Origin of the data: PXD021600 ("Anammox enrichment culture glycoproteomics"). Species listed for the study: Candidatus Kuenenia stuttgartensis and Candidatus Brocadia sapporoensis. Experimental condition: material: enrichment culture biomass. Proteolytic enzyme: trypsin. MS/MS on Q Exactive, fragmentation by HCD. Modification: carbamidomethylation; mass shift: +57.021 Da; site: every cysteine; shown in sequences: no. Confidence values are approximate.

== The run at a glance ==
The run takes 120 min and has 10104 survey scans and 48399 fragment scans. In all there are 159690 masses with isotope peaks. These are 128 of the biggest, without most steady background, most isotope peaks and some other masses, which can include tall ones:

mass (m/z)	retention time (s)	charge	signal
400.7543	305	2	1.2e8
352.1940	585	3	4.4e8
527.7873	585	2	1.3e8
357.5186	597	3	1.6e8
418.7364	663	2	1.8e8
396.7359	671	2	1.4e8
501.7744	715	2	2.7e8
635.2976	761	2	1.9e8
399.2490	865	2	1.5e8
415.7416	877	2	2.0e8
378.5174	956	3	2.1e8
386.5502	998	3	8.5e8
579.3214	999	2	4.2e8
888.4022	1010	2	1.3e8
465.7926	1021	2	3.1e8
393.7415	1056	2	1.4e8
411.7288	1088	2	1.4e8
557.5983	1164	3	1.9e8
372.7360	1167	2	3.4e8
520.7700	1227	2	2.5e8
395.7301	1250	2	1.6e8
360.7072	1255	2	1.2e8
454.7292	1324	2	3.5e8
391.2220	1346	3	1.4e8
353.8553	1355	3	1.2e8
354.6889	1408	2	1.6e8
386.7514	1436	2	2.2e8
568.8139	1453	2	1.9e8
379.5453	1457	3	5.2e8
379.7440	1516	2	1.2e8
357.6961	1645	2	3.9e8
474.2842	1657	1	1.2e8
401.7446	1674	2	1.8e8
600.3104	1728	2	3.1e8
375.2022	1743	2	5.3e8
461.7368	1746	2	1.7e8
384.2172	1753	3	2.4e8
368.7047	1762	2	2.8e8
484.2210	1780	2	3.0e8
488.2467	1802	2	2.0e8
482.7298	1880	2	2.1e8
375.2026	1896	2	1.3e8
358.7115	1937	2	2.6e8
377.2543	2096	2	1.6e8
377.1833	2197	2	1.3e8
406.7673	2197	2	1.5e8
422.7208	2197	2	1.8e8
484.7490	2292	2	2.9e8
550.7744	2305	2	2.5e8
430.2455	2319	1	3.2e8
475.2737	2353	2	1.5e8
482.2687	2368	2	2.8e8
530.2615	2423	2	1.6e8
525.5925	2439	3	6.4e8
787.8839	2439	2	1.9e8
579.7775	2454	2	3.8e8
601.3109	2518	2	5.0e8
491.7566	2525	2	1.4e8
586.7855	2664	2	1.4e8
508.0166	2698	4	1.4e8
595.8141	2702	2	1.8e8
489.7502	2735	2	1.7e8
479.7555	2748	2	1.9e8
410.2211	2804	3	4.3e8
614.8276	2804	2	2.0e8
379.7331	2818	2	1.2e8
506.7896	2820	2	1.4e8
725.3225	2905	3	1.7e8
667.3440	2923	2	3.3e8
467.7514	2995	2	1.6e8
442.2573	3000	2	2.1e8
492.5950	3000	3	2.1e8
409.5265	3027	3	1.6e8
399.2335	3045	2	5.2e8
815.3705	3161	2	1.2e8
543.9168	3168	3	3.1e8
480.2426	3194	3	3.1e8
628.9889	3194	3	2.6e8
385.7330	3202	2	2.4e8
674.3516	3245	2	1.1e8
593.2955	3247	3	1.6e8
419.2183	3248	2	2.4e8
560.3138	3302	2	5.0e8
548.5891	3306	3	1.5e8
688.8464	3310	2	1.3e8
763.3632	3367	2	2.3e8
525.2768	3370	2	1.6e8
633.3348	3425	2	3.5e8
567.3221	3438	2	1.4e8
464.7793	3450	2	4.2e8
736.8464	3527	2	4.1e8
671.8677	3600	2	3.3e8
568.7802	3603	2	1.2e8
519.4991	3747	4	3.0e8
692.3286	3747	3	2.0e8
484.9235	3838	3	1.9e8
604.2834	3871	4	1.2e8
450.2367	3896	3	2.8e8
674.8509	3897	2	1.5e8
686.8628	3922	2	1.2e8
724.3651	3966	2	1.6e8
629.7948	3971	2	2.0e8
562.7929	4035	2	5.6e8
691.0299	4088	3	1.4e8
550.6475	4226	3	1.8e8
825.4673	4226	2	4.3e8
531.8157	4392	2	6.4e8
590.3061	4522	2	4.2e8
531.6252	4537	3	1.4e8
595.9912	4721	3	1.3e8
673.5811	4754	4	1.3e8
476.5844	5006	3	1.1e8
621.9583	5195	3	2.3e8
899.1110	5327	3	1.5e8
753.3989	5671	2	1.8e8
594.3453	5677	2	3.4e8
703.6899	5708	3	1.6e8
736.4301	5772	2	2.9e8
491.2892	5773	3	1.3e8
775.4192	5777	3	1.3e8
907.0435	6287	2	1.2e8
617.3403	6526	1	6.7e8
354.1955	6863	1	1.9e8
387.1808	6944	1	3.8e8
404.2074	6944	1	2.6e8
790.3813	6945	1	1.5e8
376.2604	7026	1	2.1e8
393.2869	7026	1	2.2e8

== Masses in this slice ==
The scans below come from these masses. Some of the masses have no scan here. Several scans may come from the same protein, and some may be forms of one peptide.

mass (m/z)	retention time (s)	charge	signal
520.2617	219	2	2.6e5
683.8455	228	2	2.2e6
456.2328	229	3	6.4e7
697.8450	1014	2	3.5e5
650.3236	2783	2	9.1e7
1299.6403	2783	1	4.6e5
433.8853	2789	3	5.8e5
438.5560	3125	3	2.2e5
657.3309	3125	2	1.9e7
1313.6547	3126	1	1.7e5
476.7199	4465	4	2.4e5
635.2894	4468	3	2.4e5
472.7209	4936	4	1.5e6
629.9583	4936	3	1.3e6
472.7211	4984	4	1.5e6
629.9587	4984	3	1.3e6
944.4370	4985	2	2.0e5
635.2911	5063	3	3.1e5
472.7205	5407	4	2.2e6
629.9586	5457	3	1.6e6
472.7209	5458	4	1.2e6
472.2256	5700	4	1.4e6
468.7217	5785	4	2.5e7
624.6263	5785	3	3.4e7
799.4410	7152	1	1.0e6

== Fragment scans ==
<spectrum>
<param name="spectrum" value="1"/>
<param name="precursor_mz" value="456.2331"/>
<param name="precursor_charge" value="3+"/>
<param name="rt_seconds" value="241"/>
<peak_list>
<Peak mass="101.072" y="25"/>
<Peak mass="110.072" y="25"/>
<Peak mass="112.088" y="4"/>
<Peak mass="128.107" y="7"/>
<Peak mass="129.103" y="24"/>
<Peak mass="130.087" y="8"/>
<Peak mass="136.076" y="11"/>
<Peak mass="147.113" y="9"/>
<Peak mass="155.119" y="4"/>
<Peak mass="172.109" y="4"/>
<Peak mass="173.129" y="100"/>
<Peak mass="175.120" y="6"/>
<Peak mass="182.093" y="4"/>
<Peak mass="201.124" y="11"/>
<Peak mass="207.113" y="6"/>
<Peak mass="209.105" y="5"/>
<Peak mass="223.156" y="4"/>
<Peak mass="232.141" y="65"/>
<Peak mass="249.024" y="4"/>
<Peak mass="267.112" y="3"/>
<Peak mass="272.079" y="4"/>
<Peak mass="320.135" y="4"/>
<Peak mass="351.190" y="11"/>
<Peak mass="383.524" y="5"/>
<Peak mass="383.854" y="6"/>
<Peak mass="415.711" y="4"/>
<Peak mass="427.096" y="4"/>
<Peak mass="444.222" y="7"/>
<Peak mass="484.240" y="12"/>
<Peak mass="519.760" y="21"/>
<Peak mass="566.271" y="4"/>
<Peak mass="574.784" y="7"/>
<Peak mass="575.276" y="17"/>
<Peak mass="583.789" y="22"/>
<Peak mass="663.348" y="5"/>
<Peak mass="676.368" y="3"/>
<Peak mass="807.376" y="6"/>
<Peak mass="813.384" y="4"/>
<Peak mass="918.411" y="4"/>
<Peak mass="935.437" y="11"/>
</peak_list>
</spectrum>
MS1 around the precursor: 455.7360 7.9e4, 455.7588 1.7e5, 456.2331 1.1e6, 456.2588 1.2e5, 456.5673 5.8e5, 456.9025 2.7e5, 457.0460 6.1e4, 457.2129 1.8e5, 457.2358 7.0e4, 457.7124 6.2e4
Top hit: TVQAHETRPDGR, probability 99%
Peak annotations: y_1 +R at 175.12, y_2 +G at 232.14, y_4 +PD at 444.22, y_6^2 +TR at 351.19, y_7^2 +E at 415.71, y_8^2 +H at 484.24, y_9^2 +A at 519.76, y_10^2 +Q at 583.79, b_2 +TV at 201.12, y_7-NH3 at 813.38, y_10-H2O^2 at 574.78, y_10-NH3^2 at 575.28, a_2 at 173.13, AH internal at 209.11, HE internal at 267.11, immonium Q at 101.07, immonium H at 110.07, immonium R-NH3 at 112.09

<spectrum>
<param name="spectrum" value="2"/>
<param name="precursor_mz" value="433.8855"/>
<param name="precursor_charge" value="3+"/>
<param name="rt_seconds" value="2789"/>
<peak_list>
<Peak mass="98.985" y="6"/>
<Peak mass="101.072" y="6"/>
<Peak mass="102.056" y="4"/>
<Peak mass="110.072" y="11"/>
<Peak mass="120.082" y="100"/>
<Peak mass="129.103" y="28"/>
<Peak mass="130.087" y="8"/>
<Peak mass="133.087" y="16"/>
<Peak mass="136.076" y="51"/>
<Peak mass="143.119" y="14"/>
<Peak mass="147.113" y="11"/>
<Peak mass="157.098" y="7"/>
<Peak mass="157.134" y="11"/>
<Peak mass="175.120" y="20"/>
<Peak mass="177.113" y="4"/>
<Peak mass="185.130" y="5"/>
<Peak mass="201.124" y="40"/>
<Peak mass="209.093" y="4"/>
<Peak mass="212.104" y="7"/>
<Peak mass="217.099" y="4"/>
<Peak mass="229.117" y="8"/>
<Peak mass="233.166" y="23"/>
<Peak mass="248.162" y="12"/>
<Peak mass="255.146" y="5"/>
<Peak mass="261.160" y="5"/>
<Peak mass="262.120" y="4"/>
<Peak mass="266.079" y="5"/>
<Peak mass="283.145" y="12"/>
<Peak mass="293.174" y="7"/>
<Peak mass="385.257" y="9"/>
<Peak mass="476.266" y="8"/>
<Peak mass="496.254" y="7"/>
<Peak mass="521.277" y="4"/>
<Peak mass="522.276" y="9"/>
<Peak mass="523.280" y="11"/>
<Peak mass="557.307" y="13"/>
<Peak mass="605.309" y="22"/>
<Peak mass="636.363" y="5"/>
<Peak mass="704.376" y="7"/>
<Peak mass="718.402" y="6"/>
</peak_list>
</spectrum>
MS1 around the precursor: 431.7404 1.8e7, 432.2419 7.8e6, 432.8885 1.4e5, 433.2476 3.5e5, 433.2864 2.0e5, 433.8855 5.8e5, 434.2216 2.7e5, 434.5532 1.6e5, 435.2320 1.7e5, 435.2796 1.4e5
Top hit: ALSPSGYQSSFR, probability 90%
Peak annotations: y_1 +R at 175.12, y_4 +SSF at 496.25, b_2 +AL at 185.13, a_2 at 157.13, immonium Q at 101.07, immonium F at 120.08, immonium Y at 136.08

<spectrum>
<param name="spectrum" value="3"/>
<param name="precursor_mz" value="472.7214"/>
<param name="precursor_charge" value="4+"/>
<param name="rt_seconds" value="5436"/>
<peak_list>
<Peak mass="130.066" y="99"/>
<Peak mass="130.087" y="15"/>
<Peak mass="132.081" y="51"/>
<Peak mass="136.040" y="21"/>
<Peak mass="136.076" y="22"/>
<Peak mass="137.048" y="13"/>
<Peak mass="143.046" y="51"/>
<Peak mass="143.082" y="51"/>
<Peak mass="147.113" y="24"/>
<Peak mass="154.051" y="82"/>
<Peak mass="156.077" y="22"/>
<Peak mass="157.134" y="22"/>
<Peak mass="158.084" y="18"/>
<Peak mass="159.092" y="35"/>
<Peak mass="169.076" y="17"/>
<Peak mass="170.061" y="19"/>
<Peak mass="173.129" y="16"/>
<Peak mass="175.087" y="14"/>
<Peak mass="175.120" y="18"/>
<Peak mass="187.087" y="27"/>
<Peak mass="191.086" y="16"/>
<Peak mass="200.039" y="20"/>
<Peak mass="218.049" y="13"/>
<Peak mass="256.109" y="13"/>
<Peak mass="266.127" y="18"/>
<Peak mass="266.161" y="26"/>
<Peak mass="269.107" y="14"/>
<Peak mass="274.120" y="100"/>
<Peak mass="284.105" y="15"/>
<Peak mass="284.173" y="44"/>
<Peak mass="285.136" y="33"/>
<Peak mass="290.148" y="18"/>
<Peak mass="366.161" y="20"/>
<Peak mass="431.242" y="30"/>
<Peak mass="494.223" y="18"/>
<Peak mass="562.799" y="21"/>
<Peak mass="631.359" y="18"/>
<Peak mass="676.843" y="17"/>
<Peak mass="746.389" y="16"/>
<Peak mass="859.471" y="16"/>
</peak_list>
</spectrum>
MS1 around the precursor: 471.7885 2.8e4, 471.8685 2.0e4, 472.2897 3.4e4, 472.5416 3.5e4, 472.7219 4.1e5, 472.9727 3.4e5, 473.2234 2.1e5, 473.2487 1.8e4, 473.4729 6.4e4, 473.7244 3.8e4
Top hit: DWSM(+15.99)PMHQLDSLFHK, probability 90% / DWSMPM(+15.99)HQLDSLFHK, probability 10%
Positional isomers that this scan does not fully resolve.
Peak annotations, assuming the first: y_1 +K at 147.11, y_2 +H at 284.17, y_3 +F at 431.24, y_5 +SL at 631.36, y_6 +D at 746.39, y_7 +L at 859.47, y_9^2 +HQ at 562.80, y_11^2 +PM at 676.84, y_1-NH3 at 130.09, y_2-H2O at 266.16, b_2-H2O at 284.11, a_2 at 274.12, PMH internal at 366.16, PMHQ internal at 494.22, immonium W at 159.09

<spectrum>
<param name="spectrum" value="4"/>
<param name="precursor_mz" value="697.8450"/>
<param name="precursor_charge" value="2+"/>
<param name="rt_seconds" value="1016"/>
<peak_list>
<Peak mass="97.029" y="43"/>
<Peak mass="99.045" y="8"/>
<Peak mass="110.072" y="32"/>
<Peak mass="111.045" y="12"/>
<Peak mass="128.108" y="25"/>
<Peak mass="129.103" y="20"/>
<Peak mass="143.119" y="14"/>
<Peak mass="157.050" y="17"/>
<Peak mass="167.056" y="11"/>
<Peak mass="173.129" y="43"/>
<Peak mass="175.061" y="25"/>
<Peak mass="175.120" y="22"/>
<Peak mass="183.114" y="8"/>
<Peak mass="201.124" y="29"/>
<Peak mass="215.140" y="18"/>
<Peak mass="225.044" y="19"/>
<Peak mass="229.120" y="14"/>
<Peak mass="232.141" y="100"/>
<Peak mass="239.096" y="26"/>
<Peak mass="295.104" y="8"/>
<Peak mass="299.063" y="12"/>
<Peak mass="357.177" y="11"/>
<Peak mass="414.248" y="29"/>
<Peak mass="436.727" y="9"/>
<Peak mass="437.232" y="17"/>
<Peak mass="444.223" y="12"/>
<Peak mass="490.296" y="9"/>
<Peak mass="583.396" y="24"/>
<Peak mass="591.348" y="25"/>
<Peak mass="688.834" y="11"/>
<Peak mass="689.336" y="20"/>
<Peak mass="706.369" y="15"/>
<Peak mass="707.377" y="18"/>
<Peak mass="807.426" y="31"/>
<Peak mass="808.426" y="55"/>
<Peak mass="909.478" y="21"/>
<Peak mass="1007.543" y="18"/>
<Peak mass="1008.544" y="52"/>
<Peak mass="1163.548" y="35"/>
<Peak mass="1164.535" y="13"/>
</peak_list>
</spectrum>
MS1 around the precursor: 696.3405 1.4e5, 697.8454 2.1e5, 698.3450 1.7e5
Top hit: (+27.99)-TVQAHETRPDGR, probability 20% / T(+27.99)VQAHETRPDGR, probability 5%
Positional isomers that this scan does not fully resolve.
Peak annotations, assuming the first: y_1 +R at 175.12, y_2 +G at 232.14, y_4 +PD at 444.22, b_2 +(+27.99)-TV at 229.12, b_3 +Q at 357.18, b_10 at 1163.55, a_2 at 201.12, precursor-H2O^2 at 688.83, precursor-NH3^2 at 689.34, immonium H at 110.07

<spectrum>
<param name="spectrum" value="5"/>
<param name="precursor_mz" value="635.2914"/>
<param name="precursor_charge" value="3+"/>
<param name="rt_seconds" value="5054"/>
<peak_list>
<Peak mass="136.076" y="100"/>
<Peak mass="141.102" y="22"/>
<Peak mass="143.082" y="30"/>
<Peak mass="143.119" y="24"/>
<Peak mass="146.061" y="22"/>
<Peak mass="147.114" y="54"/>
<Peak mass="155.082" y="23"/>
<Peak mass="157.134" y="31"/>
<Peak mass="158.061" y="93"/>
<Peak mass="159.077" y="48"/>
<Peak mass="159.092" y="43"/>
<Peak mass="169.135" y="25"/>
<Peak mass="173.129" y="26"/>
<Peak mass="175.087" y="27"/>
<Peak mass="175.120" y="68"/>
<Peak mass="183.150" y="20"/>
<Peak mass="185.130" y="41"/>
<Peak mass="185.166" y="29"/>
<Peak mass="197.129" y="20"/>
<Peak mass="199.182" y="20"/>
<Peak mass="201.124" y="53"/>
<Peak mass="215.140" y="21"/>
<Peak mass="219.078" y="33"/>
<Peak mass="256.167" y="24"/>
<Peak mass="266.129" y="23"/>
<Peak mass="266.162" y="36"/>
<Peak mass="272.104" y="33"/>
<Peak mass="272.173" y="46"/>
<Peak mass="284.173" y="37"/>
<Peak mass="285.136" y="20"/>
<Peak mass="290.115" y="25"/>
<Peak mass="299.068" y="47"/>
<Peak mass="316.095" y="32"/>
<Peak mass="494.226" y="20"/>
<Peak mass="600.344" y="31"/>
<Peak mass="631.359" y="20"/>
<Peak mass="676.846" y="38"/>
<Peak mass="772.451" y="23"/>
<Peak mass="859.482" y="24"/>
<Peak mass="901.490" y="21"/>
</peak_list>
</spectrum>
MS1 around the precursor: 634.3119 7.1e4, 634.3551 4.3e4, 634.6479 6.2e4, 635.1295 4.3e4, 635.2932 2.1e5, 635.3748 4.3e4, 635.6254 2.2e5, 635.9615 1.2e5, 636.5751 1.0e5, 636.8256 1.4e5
Relative to scan 3, this peptide measures about 16.00 Da heavier. Recurring here: scan 3's y_1, y_2, y_5 and y_7.
Top hit: DWSM(+15.99)PM(+15.99)HQLDSLFHK, probability 70% / DW(+15.99)SM(+15.99)PMHQLDSLFHK, probability 15%
Positional isomers that this scan does not fully resolve.
Peak annotations, assuming the first: y_1 +K at 147.11, y_2 +H at 284.17, y_5 +SLF at 631.36, y_7 +LD at 859.48, y_2-H2O at 266.16, immonium W at 159.09

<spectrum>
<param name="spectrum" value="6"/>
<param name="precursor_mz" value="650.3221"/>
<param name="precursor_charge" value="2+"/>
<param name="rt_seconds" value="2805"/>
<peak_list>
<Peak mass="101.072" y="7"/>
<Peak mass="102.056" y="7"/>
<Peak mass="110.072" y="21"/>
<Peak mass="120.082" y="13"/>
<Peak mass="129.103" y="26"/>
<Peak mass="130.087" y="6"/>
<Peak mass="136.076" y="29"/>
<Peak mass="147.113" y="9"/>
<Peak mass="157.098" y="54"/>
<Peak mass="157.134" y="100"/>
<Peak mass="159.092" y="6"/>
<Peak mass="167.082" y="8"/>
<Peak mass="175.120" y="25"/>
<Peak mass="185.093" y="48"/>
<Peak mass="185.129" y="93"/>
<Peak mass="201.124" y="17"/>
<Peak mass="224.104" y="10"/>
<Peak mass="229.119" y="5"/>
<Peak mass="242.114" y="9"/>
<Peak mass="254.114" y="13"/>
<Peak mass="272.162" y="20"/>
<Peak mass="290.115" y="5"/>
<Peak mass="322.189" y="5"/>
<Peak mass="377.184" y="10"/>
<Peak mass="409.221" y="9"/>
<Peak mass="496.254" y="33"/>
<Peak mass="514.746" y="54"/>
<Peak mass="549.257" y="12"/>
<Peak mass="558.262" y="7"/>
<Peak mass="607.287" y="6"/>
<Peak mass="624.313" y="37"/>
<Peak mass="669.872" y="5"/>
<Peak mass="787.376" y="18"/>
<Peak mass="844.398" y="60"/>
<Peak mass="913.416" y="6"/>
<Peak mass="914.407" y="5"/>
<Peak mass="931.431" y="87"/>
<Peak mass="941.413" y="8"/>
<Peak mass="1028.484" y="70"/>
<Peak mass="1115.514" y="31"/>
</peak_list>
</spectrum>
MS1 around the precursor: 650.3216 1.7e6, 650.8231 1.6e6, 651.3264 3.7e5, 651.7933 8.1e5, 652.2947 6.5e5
The same neutral mass as scan 2, at another charge and at about the same time. Recurring here: scan 2's b_2, y_1 and y_4.
Top hit: ALSPSGYQSSFR, probability 99%
Peak annotations: y_1 +R at 175.12, y_2 +F at 322.19, y_3 +S at 409.22, y_4 +S at 496.25, y_5 +Q at 624.31, y_6 +Y at 787.38, y_7 +G at 844.40, y_8 +S at 931.43, y_9 +P at 1028.48, y_9^2 at 514.75, y_10 +S at 1115.51, y_10^2 at 558.26, b_2 +AL at 185.13, b_3 +S at 272.16, y_5-NH3 at 607.29, y_8-H2O at 913.42, y_8-NH3 at 914.41, y_10-H2O^2 at 549.26, a_2 at 157.13, SP-CO internal at 157.10, SP-H2O internal at 167.08, SP internal at 185.09, LS internal at 201.12, PSG-H2O internal at 224.10, PSG internal at 242.11, immonium Q at 101.07, immonium F at 120.08, immonium Y at 136.08

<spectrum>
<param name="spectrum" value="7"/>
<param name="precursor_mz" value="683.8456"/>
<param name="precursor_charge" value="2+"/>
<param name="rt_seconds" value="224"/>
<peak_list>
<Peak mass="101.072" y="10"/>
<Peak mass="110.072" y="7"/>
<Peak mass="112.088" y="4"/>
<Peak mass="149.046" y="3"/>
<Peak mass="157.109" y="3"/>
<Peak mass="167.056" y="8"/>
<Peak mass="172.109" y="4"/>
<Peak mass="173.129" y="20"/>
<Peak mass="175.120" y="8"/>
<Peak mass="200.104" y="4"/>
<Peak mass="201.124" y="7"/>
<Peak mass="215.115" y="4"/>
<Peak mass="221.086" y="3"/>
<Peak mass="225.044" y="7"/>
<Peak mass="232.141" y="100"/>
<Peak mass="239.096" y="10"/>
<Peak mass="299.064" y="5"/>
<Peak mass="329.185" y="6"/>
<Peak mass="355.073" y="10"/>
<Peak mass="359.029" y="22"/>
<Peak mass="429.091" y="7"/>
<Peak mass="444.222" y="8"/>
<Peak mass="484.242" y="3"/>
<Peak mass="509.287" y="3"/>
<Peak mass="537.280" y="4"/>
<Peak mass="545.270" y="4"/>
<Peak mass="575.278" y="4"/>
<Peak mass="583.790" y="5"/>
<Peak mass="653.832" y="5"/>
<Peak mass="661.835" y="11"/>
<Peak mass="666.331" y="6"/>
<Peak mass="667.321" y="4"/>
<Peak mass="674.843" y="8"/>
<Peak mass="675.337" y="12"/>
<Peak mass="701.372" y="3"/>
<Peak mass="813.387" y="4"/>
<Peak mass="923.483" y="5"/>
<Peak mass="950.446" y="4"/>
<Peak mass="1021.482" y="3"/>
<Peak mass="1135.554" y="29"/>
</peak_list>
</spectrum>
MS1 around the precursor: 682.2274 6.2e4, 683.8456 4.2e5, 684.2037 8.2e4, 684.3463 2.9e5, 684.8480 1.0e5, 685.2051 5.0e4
Same neutral mass as scan 1, at another charge and at about the same time. Shared peaks include that scan's b_2, y_1, y_2, y_4, y_8^2 and y_10^2.
Top hit: TVQAHETRPDGR, probability 99%
Peak annotations: y_1 +R at 175.12, y_2 +G at 232.14, y_4 +PD at 444.22, y_6 +TR at 701.37, y_8^2 +HE at 484.24, y_10^2 +QA at 583.79, b_2 +TV at 201.12, b_3 +Q at 329.19, b_5 +AH at 537.28, b_6 +E at 666.33, b_8 +TR at 923.48, b_10 +PD at 1135.55, y_1-H2O at 157.11, y_2-NH3 at 215.12, y_7-NH3 at 813.39, y_8-NH3 at 950.45, y_9-NH3 at 1021.48, y_10-NH3^2 at 575.28, a_2 at 173.13, a_5 at 509.29, precursor-H2O^2 at 674.84, precursor-NH3^2 at 675.34, QA-CO internal at 172.11, QA internal at 200.10, immonium Q at 101.07, immonium H at 110.07, immonium R-NH3 at 112.09

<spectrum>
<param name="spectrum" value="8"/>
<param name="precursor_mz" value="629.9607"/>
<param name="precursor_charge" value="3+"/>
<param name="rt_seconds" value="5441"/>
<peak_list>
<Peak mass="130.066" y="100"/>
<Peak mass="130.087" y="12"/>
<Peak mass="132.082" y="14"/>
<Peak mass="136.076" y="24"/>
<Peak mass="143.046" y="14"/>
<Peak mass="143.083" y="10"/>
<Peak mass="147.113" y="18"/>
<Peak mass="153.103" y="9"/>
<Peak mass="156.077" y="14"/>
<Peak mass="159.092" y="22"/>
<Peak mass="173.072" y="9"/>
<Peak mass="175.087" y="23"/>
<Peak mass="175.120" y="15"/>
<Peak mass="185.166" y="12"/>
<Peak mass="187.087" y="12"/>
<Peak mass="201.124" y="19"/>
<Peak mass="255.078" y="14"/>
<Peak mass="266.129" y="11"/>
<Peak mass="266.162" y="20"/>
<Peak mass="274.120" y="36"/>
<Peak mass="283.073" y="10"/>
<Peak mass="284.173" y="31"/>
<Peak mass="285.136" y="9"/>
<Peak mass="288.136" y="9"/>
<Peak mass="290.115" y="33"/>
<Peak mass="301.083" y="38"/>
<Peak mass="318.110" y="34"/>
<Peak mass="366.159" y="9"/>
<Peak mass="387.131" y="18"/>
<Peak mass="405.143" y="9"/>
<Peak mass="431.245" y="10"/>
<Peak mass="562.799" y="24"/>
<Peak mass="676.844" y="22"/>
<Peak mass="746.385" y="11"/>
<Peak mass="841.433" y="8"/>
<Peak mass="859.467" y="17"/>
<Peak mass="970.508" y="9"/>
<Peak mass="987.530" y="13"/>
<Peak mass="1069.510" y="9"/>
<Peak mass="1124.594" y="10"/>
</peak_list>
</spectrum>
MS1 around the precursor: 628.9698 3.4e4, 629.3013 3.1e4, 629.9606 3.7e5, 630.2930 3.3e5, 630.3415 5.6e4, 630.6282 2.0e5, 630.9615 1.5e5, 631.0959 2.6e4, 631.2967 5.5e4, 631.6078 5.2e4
Same neutral mass as scan 3, at another charge and at about the same time. A modification may sit on another residue here, which would move the fragments between the two sites. The peaks in common include that scan's y_1, y_2, y_3, y_6, y_7, y_9^2 and y_11^2.
Top hit: DW(+15.99)SMPMHQLDSLFHK, probability 98%
Peak annotations: y_1 +K at 147.11, y_2 +H at 284.17, y_3 +F at 431.25, y_6 +DSL at 746.39, y_7 +L at 859.47, y_8 +Q at 987.53, y_9 +H at 1124.59, y_9^2 at 562.80, y_11^2 +PM at 676.84, b_2 +DW(+15.99) at 318.11, b_3 +S at 405.14, y_1-NH3 at 130.09, y_2-H2O at 266.16, y_8-NH3 at 970.51, b_3-H2O at 387.13, a_2 at 290.12, PMH internal at 366.16, immonium W at 159.09

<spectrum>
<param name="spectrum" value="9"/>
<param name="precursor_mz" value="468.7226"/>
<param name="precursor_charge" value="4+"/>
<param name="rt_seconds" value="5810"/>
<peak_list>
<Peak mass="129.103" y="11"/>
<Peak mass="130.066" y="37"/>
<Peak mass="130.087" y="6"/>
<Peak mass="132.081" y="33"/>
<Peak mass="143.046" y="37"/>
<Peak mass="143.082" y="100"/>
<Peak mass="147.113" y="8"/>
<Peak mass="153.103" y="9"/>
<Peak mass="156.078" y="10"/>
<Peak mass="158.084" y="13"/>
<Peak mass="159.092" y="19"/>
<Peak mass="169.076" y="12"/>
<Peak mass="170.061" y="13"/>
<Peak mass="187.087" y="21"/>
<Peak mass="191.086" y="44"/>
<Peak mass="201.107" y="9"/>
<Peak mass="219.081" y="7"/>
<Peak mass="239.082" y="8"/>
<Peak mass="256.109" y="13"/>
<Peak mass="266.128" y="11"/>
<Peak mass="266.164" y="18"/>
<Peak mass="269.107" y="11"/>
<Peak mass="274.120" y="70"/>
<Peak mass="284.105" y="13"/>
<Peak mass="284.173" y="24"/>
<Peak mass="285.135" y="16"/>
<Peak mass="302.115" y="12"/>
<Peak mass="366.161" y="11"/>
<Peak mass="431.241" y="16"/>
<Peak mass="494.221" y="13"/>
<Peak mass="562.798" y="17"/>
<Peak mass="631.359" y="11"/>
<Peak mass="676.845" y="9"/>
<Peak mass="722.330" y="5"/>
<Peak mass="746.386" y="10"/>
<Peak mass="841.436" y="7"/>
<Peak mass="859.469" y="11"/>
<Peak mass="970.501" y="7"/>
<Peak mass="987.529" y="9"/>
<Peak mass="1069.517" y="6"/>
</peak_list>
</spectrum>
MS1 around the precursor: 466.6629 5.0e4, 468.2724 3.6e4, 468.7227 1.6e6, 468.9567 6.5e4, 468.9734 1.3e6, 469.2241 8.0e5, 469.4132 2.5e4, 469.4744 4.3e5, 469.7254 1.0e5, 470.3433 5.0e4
Compared with scan 3, the neutral mass is about 16.00 Da lighter. Recurring here: scan 3's y_1, y_2, y_3, y_5, y_6, y_7, y_9^2 and y_11^2.
Top hit: DWSMPMHQLDSLFHK, probability 99%
Peak annotations: y_1 +K at 147.11, y_2 +H at 284.17, y_3 +F at 431.24, y_5 +SL at 631.36, y_6 +D at 746.39, y_7 +L at 859.47, y_8 +Q at 987.53, y_9^2 +H at 562.80, y_11^2 +PM at 676.85, b_2 +DW at 302.12, y_1-H2O at 129.10, y_1-NH3 at 130.09, y_2-H2O at 266.16, y_8-NH3 at 970.50, b_2-H2O at 284.11, a_2 at 274.12, PMH internal at 366.16, PMHQ internal at 494.22, PMHQLD internal at 722.33, immonium W at 159.09

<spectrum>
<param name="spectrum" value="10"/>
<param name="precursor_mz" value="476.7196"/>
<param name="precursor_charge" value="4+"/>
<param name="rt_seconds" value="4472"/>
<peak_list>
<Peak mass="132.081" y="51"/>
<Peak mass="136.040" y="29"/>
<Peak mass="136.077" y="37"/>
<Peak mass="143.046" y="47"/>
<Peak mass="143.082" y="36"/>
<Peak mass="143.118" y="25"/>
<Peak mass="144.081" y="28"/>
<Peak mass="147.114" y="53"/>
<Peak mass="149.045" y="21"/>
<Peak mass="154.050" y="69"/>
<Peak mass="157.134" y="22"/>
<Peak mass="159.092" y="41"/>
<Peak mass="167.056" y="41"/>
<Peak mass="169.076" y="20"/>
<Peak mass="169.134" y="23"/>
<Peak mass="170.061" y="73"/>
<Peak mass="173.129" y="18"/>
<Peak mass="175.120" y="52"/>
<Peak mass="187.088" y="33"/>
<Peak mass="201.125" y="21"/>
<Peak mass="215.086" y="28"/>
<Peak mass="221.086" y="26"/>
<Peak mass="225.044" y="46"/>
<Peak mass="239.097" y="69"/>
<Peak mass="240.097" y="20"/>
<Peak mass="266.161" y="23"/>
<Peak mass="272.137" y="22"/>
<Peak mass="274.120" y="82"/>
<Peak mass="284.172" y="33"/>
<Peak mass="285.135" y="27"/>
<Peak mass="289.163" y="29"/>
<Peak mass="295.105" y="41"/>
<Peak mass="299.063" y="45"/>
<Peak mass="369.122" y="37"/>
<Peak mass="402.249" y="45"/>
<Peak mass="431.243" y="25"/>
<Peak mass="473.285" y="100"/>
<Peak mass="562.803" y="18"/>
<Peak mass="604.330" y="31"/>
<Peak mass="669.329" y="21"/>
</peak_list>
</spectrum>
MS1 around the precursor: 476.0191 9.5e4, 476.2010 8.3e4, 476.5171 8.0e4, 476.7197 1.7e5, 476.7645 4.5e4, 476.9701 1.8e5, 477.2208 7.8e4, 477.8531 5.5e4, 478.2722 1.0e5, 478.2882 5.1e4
Against scan 8, this peptide measures about 15.99 Da heavier. Shared peaks include scan 8's y_1, y_2, y_3 and y_9^2.
Top hit: DWSM(+15.99)PM(+15.99)HQLDSLFHK, probability 90%
Peak annotations: y_1 +K at 147.11, y_2 +H at 284.17, y_3 +F at 431.24, y_9^2 at 562.80, y_2-H2O at 266.16, a_2 at 274.12, immonium W at 159.09

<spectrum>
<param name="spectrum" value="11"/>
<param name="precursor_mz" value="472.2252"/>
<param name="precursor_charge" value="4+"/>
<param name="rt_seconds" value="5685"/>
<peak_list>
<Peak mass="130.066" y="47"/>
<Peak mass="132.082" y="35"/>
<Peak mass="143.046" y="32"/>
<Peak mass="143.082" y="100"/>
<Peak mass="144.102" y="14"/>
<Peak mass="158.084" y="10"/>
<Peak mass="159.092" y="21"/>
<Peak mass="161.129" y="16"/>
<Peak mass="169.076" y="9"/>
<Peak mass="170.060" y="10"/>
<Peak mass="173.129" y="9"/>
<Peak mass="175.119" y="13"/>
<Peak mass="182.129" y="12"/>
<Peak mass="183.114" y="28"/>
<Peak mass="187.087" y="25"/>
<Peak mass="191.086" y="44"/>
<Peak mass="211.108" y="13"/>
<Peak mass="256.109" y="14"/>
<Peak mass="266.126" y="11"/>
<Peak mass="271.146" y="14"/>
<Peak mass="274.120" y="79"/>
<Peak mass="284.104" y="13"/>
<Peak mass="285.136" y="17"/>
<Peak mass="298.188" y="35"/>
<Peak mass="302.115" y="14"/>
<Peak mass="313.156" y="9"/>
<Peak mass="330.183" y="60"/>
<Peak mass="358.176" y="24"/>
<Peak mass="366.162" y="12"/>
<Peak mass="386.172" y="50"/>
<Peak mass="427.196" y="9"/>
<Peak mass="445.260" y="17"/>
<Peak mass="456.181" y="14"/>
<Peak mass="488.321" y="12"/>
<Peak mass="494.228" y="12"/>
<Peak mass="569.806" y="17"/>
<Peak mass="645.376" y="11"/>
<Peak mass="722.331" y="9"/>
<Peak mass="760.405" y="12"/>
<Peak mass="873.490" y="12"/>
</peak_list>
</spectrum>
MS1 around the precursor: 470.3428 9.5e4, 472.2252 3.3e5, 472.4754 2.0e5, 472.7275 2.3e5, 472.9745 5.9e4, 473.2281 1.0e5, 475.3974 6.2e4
Top hit: no reliable match

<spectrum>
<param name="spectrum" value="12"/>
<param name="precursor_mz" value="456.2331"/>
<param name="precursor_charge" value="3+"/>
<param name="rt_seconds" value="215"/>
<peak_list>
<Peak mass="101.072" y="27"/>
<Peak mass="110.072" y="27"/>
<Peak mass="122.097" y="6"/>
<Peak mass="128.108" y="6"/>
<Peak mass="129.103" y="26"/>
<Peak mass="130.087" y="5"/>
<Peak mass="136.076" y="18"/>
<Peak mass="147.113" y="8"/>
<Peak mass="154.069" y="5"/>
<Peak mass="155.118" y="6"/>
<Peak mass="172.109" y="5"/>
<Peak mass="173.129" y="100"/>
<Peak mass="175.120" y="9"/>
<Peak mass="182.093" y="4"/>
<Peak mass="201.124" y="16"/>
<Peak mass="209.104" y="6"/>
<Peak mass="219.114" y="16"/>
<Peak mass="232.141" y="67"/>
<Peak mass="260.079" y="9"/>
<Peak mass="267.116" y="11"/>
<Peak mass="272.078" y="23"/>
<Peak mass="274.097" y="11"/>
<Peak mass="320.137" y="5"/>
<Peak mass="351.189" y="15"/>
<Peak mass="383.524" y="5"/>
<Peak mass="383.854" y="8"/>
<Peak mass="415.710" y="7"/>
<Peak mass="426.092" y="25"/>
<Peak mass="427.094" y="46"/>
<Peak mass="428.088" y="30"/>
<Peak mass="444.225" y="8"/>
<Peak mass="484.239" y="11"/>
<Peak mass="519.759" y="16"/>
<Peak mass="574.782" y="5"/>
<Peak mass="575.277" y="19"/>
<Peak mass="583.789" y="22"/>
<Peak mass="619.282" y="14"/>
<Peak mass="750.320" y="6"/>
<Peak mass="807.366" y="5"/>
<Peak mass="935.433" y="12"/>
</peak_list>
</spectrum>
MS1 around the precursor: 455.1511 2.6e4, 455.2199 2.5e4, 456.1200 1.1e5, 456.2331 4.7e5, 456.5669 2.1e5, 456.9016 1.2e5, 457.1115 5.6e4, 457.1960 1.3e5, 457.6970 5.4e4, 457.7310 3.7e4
The same precursor as scan 1 and at about the same time. The peaks in common include scan 1's y_1, y_2, y_4, y_6^2, y_7^2, y_8^2, y_9^2 and y_10^2.
Top hit: TVQAHETRPDGR, probability 99%
Peak annotations: y_1 +R at 175.12, y_2 +G at 232.14, y_4 +PD at 444.23, y_6^2 +TR at 351.19, y_7^2 +E at 415.71, y_8^2 +H at 484.24, y_9^2 +A at 519.76, y_10^2 +Q at 583.79, b_2 +TV at 201.12, y_10-H2O^2 at 574.78, y_10-NH3^2 at 575.28, a_2 at 173.13, AH internal at 209.10, immonium Q at 101.07, immonium H at 110.07

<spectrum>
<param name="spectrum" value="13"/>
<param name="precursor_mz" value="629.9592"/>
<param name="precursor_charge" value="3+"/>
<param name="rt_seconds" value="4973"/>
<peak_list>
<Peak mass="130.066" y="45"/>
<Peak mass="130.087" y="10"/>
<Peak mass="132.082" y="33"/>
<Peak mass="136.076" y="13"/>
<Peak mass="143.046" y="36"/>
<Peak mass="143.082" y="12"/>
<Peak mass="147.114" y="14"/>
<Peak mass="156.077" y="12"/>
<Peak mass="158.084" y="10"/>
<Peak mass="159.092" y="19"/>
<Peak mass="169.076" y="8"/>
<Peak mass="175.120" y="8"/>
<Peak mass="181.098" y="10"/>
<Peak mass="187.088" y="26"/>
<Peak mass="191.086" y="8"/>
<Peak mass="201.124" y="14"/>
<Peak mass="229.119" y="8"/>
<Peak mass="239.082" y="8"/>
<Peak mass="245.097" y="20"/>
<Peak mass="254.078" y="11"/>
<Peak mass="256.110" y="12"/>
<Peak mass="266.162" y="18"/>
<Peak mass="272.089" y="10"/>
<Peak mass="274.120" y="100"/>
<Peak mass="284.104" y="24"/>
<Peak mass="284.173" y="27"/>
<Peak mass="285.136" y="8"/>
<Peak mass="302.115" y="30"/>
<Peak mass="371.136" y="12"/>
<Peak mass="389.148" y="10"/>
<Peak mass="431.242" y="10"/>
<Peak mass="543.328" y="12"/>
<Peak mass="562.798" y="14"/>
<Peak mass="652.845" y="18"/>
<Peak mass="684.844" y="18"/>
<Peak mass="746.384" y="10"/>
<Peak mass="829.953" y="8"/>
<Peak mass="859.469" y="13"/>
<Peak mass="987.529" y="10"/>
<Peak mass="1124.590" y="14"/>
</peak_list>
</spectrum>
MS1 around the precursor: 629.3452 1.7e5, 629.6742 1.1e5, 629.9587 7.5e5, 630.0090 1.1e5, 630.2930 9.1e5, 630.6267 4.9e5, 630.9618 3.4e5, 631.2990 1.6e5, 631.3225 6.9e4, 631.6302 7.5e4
Same neutral mass as scan 3, at another charge, but 8 min earlier. A modification may sit on another residue here, which would move the fragments between the two sites. Recurring here: that scan's y_1, y_2, y_3, y_6, y_7 and y_9^2.
Top hit: DWSMPM(+15.99)HQLDSLFHK, probability 98%
Peak annotations: y_1 +K at 147.11, y_2 +H at 284.17, y_3 +F at 431.24, y_6 +DSL at 746.38, y_7 +L at 859.47, y_8 +Q at 987.53, y_9 +H at 1124.59, y_9^2 at 562.80, y_11^2 +PM(+15.99) at 684.84, b_2 +DW at 302.12, b_3 +S at 389.15, y_1-NH3 at 130.09, y_2-H2O at 266.16, y_11-CH4SO^2 at 652.85, b_2-H2O at 284.10, b_3-H2O at 371.14, a_2 at 274.12, SL internal at 201.12, LD internal at 229.12, PM(+15.99) internal at 245.10, FH internal at 285.14, immonium W at 159.09

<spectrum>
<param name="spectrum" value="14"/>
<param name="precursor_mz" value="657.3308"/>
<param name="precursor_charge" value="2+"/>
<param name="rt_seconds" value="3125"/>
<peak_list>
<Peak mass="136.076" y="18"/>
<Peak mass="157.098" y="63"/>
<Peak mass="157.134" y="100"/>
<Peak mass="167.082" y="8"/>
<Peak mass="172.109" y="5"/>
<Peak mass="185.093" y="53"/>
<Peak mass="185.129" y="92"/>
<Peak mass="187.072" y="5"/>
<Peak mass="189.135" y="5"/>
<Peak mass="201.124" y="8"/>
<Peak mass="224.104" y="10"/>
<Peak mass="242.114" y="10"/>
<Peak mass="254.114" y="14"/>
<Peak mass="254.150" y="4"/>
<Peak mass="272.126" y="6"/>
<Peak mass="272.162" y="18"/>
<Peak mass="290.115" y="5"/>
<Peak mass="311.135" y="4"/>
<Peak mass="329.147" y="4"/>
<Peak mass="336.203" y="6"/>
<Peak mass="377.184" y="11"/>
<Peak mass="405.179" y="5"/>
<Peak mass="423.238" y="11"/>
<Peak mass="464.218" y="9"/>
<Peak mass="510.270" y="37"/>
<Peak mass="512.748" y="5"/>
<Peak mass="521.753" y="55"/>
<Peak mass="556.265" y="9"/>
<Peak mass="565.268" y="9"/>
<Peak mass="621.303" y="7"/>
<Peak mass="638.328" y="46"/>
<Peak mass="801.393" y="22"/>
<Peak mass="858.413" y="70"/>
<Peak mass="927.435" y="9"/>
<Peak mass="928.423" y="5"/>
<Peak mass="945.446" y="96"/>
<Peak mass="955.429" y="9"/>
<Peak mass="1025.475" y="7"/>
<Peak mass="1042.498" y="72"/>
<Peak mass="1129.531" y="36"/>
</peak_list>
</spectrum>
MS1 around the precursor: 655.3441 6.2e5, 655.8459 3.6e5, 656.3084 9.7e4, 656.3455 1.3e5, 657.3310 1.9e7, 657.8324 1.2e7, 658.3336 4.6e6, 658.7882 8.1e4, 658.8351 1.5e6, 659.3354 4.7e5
Compared with scan 2, the neutral mass is about 14.01 Da heavier. Recurring here: scan 2's b_2. Shifted by that mass: that scan's y_1 to 189.14, y_4 to 510.27.
Top hit: ALSPSGYQSSFR(+14.02), probability 90%
Peak annotations: y_1 +R(+14.02) at 189.14, y_2 +F at 336.20, y_3 +S at 423.24, y_4 +S at 510.27, y_5 +Q at 638.33, y_6 +Y at 801.39, y_7 +G at 858.41, y_8 +S at 945.45, y_9 +P at 1042.50, y_9^2 at 521.75, y_10 +S at 1129.53, y_10^2 at 565.27, b_2 +AL at 185.13, b_3 +S at 272.16, y_1-NH3 at 172.11, y_5-NH3 at 621.30, y_8-H2O at 927.44, y_8-NH3 at 928.42, y_8-H2O^2 at 464.22, y_9-NH3 at 1025.48, y_9-H2O^2 at 512.75, y_10-H2O^2 at 556.27, b_3-H2O at 254.15, a_2 at 157.13, SP-CO internal at 157.10, SP-H2O internal at 167.08, SP internal at 185.09, LS internal at 201.12, PSG-H2O internal at 224.10, PSG internal at 242.11, SPS-H2O internal at 254.11, SPS internal at 272.13, SPSG internal at 329.15, PSGY internal at 405.18, immonium Y at 136.08

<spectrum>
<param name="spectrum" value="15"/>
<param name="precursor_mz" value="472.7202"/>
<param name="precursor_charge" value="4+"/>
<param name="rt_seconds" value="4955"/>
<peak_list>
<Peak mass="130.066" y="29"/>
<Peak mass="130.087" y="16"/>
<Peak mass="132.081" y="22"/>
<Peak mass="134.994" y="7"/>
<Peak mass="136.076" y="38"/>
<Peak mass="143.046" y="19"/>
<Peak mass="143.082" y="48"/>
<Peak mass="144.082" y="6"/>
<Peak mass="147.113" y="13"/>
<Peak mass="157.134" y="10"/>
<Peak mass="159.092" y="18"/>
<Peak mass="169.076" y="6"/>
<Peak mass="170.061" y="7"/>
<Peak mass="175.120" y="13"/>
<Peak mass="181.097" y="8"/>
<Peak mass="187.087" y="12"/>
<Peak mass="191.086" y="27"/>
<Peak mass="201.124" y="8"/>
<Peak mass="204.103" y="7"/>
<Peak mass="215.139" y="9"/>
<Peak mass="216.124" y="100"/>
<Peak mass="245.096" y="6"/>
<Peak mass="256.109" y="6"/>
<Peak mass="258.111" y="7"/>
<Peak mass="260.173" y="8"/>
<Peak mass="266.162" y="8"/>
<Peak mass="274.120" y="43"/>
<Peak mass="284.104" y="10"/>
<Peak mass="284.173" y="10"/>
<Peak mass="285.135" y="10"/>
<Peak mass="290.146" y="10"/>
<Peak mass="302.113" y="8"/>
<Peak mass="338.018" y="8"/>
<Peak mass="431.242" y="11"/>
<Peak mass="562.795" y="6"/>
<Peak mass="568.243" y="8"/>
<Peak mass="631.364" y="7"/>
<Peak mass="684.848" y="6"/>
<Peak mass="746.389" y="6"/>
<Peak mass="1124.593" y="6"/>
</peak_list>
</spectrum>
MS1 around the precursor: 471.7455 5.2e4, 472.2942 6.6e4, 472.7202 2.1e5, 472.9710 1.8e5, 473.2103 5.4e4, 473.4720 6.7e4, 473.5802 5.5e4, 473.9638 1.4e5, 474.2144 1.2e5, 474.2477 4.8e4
Same neutral mass as scan 13, at another charge and at about the same time. Shared peaks include scan 13's b_2, y_1, y_2, y_3, y_6, y_9, y_9^2 and y_11^2.
Top hit: DWSMPM(+15.99)HQLDSLFHK, probability 85% / DWSM(+15.99)PMHQLDSLFHK, probability 15%
Positional isomers that this scan does not fully resolve.
Peak annotations, assuming the first: y_1 +K at 147.11, y_2 +H at 284.17, y_3 +F at 431.24, y_3^2 at 216.12, y_5 +SL at 631.36, y_6 +D at 746.39, y_9 +HQL at 1124.59, y_9^2 at 562.80, y_11^2 +PM(+15.99) at 684.85, b_2 +DW at 302.11, y_1-NH3 at 130.09, y_2-H2O at 266.16, b_2-H2O at 284.10, a_2 at 274.12, SL internal at 201.12, PM(+15.99) internal at 245.10, FH internal at 285.14, immonium W at 159.09

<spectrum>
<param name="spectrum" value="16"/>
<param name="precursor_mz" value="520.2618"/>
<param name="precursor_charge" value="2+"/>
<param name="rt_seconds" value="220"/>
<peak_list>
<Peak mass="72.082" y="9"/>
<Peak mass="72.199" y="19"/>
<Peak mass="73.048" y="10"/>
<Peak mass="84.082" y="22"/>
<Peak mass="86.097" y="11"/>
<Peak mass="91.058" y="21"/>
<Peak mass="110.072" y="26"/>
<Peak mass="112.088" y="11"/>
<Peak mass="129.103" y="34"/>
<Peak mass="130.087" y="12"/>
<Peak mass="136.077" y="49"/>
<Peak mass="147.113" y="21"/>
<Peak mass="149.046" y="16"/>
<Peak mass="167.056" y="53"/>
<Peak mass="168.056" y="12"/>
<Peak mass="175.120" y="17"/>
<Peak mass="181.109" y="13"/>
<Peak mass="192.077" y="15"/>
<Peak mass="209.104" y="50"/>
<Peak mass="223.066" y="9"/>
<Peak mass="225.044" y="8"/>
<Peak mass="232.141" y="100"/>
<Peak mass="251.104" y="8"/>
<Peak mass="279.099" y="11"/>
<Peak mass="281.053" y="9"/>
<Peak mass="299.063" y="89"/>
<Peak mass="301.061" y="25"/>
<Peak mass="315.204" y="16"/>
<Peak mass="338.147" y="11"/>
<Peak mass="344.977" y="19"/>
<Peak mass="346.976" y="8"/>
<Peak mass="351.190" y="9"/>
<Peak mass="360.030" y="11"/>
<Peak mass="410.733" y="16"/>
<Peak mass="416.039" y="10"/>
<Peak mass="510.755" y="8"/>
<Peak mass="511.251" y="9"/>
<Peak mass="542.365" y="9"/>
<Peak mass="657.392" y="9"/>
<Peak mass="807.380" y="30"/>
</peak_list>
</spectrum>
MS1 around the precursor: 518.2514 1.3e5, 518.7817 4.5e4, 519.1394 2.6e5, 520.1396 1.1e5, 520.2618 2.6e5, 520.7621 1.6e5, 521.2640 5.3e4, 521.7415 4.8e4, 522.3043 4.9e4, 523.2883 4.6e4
Top hit: AHETRPDGR picked at isotope +1, probability 95%
Peak annotations: y_1 +R at 175.12, y_2 +G at 232.14, y_6^2 at 351.19, b_2 +AH at 209.10, b_3 +E at 338.15, b_7 at 807.38, a_2 at 181.11, precursor-H2O^2 at 510.76, precursor-NH3^2 at 511.25, immonium H at 110.07, immonium R-NH3 at 112.09

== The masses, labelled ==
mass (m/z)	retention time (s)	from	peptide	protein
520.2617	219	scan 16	AHETRPDGR picked at isotope +1	narG
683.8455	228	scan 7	TVQAHETRPDGR	narG
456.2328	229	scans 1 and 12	TVQAHETRPDGR	narG
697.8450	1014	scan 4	(+27.99)-TVQAHETRPDGR (only a guess)	narG, if the peptide is right
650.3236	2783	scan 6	ALSPSGYQSSFR	narG
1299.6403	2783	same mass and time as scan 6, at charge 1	ALSPSGYQSSFR	narG
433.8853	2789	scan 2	ALSPSGYQSSFR	narG
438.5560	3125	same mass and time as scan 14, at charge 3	ALSPSGYQSSFR(+14.02)	narG
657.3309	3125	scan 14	ALSPSGYQSSFR(+14.02)	narG
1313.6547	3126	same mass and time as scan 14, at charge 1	ALSPSGYQSSFR(+14.02)	narG
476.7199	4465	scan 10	DWSM(+15.99)PM(+15.99)HQLDSLFHK	narG
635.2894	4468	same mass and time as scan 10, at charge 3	DWSM(+15.99)PM(+15.99)HQLDSLFHK	narG
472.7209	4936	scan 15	DWSMPM(+15.99)HQLDSLFHK (site uncertain)	narG
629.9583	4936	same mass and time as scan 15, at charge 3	DWSMPM(+15.99)HQLDSLFHK (site uncertain)	narG
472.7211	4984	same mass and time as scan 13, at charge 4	DWSMPM(+15.99)HQLDSLFHK	narG
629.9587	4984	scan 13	DWSMPM(+15.99)HQLDSLFHK	narG
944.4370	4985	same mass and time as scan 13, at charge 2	DWSMPM(+15.99)HQLDSLFHK	narG
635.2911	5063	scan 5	DWSM(+15.99)PM(+15.99)HQLDSLFHK (site uncertain)	narG
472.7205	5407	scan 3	DWSM(+15.99)PMHQLDSLFHK (site uncertain)	narG
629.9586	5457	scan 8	DW(+15.99)SMPMHQLDSLFHK	narG
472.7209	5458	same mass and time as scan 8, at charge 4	DW(+15.99)SMPMHQLDSLFHK	narG
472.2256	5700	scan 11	unknown	-
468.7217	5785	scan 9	DWSMPMHQLDSLFHK	narG
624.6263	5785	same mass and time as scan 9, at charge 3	DWSMPMHQLDSLFHK	narG
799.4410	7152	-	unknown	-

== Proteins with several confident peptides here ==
- Scans 1, 2, 3, 5, 6, 7, 8, 9, 10, 12, 13, 14, 15 and 16: 4 peptides of Nitrite oxidoreductase subunit A (narG, Q1PZD8, Kuenenia stuttgartiensis). These scans cover residues 1029-1052 and 1062-1076 of its 1148 residues. Scan 4 may belong here too.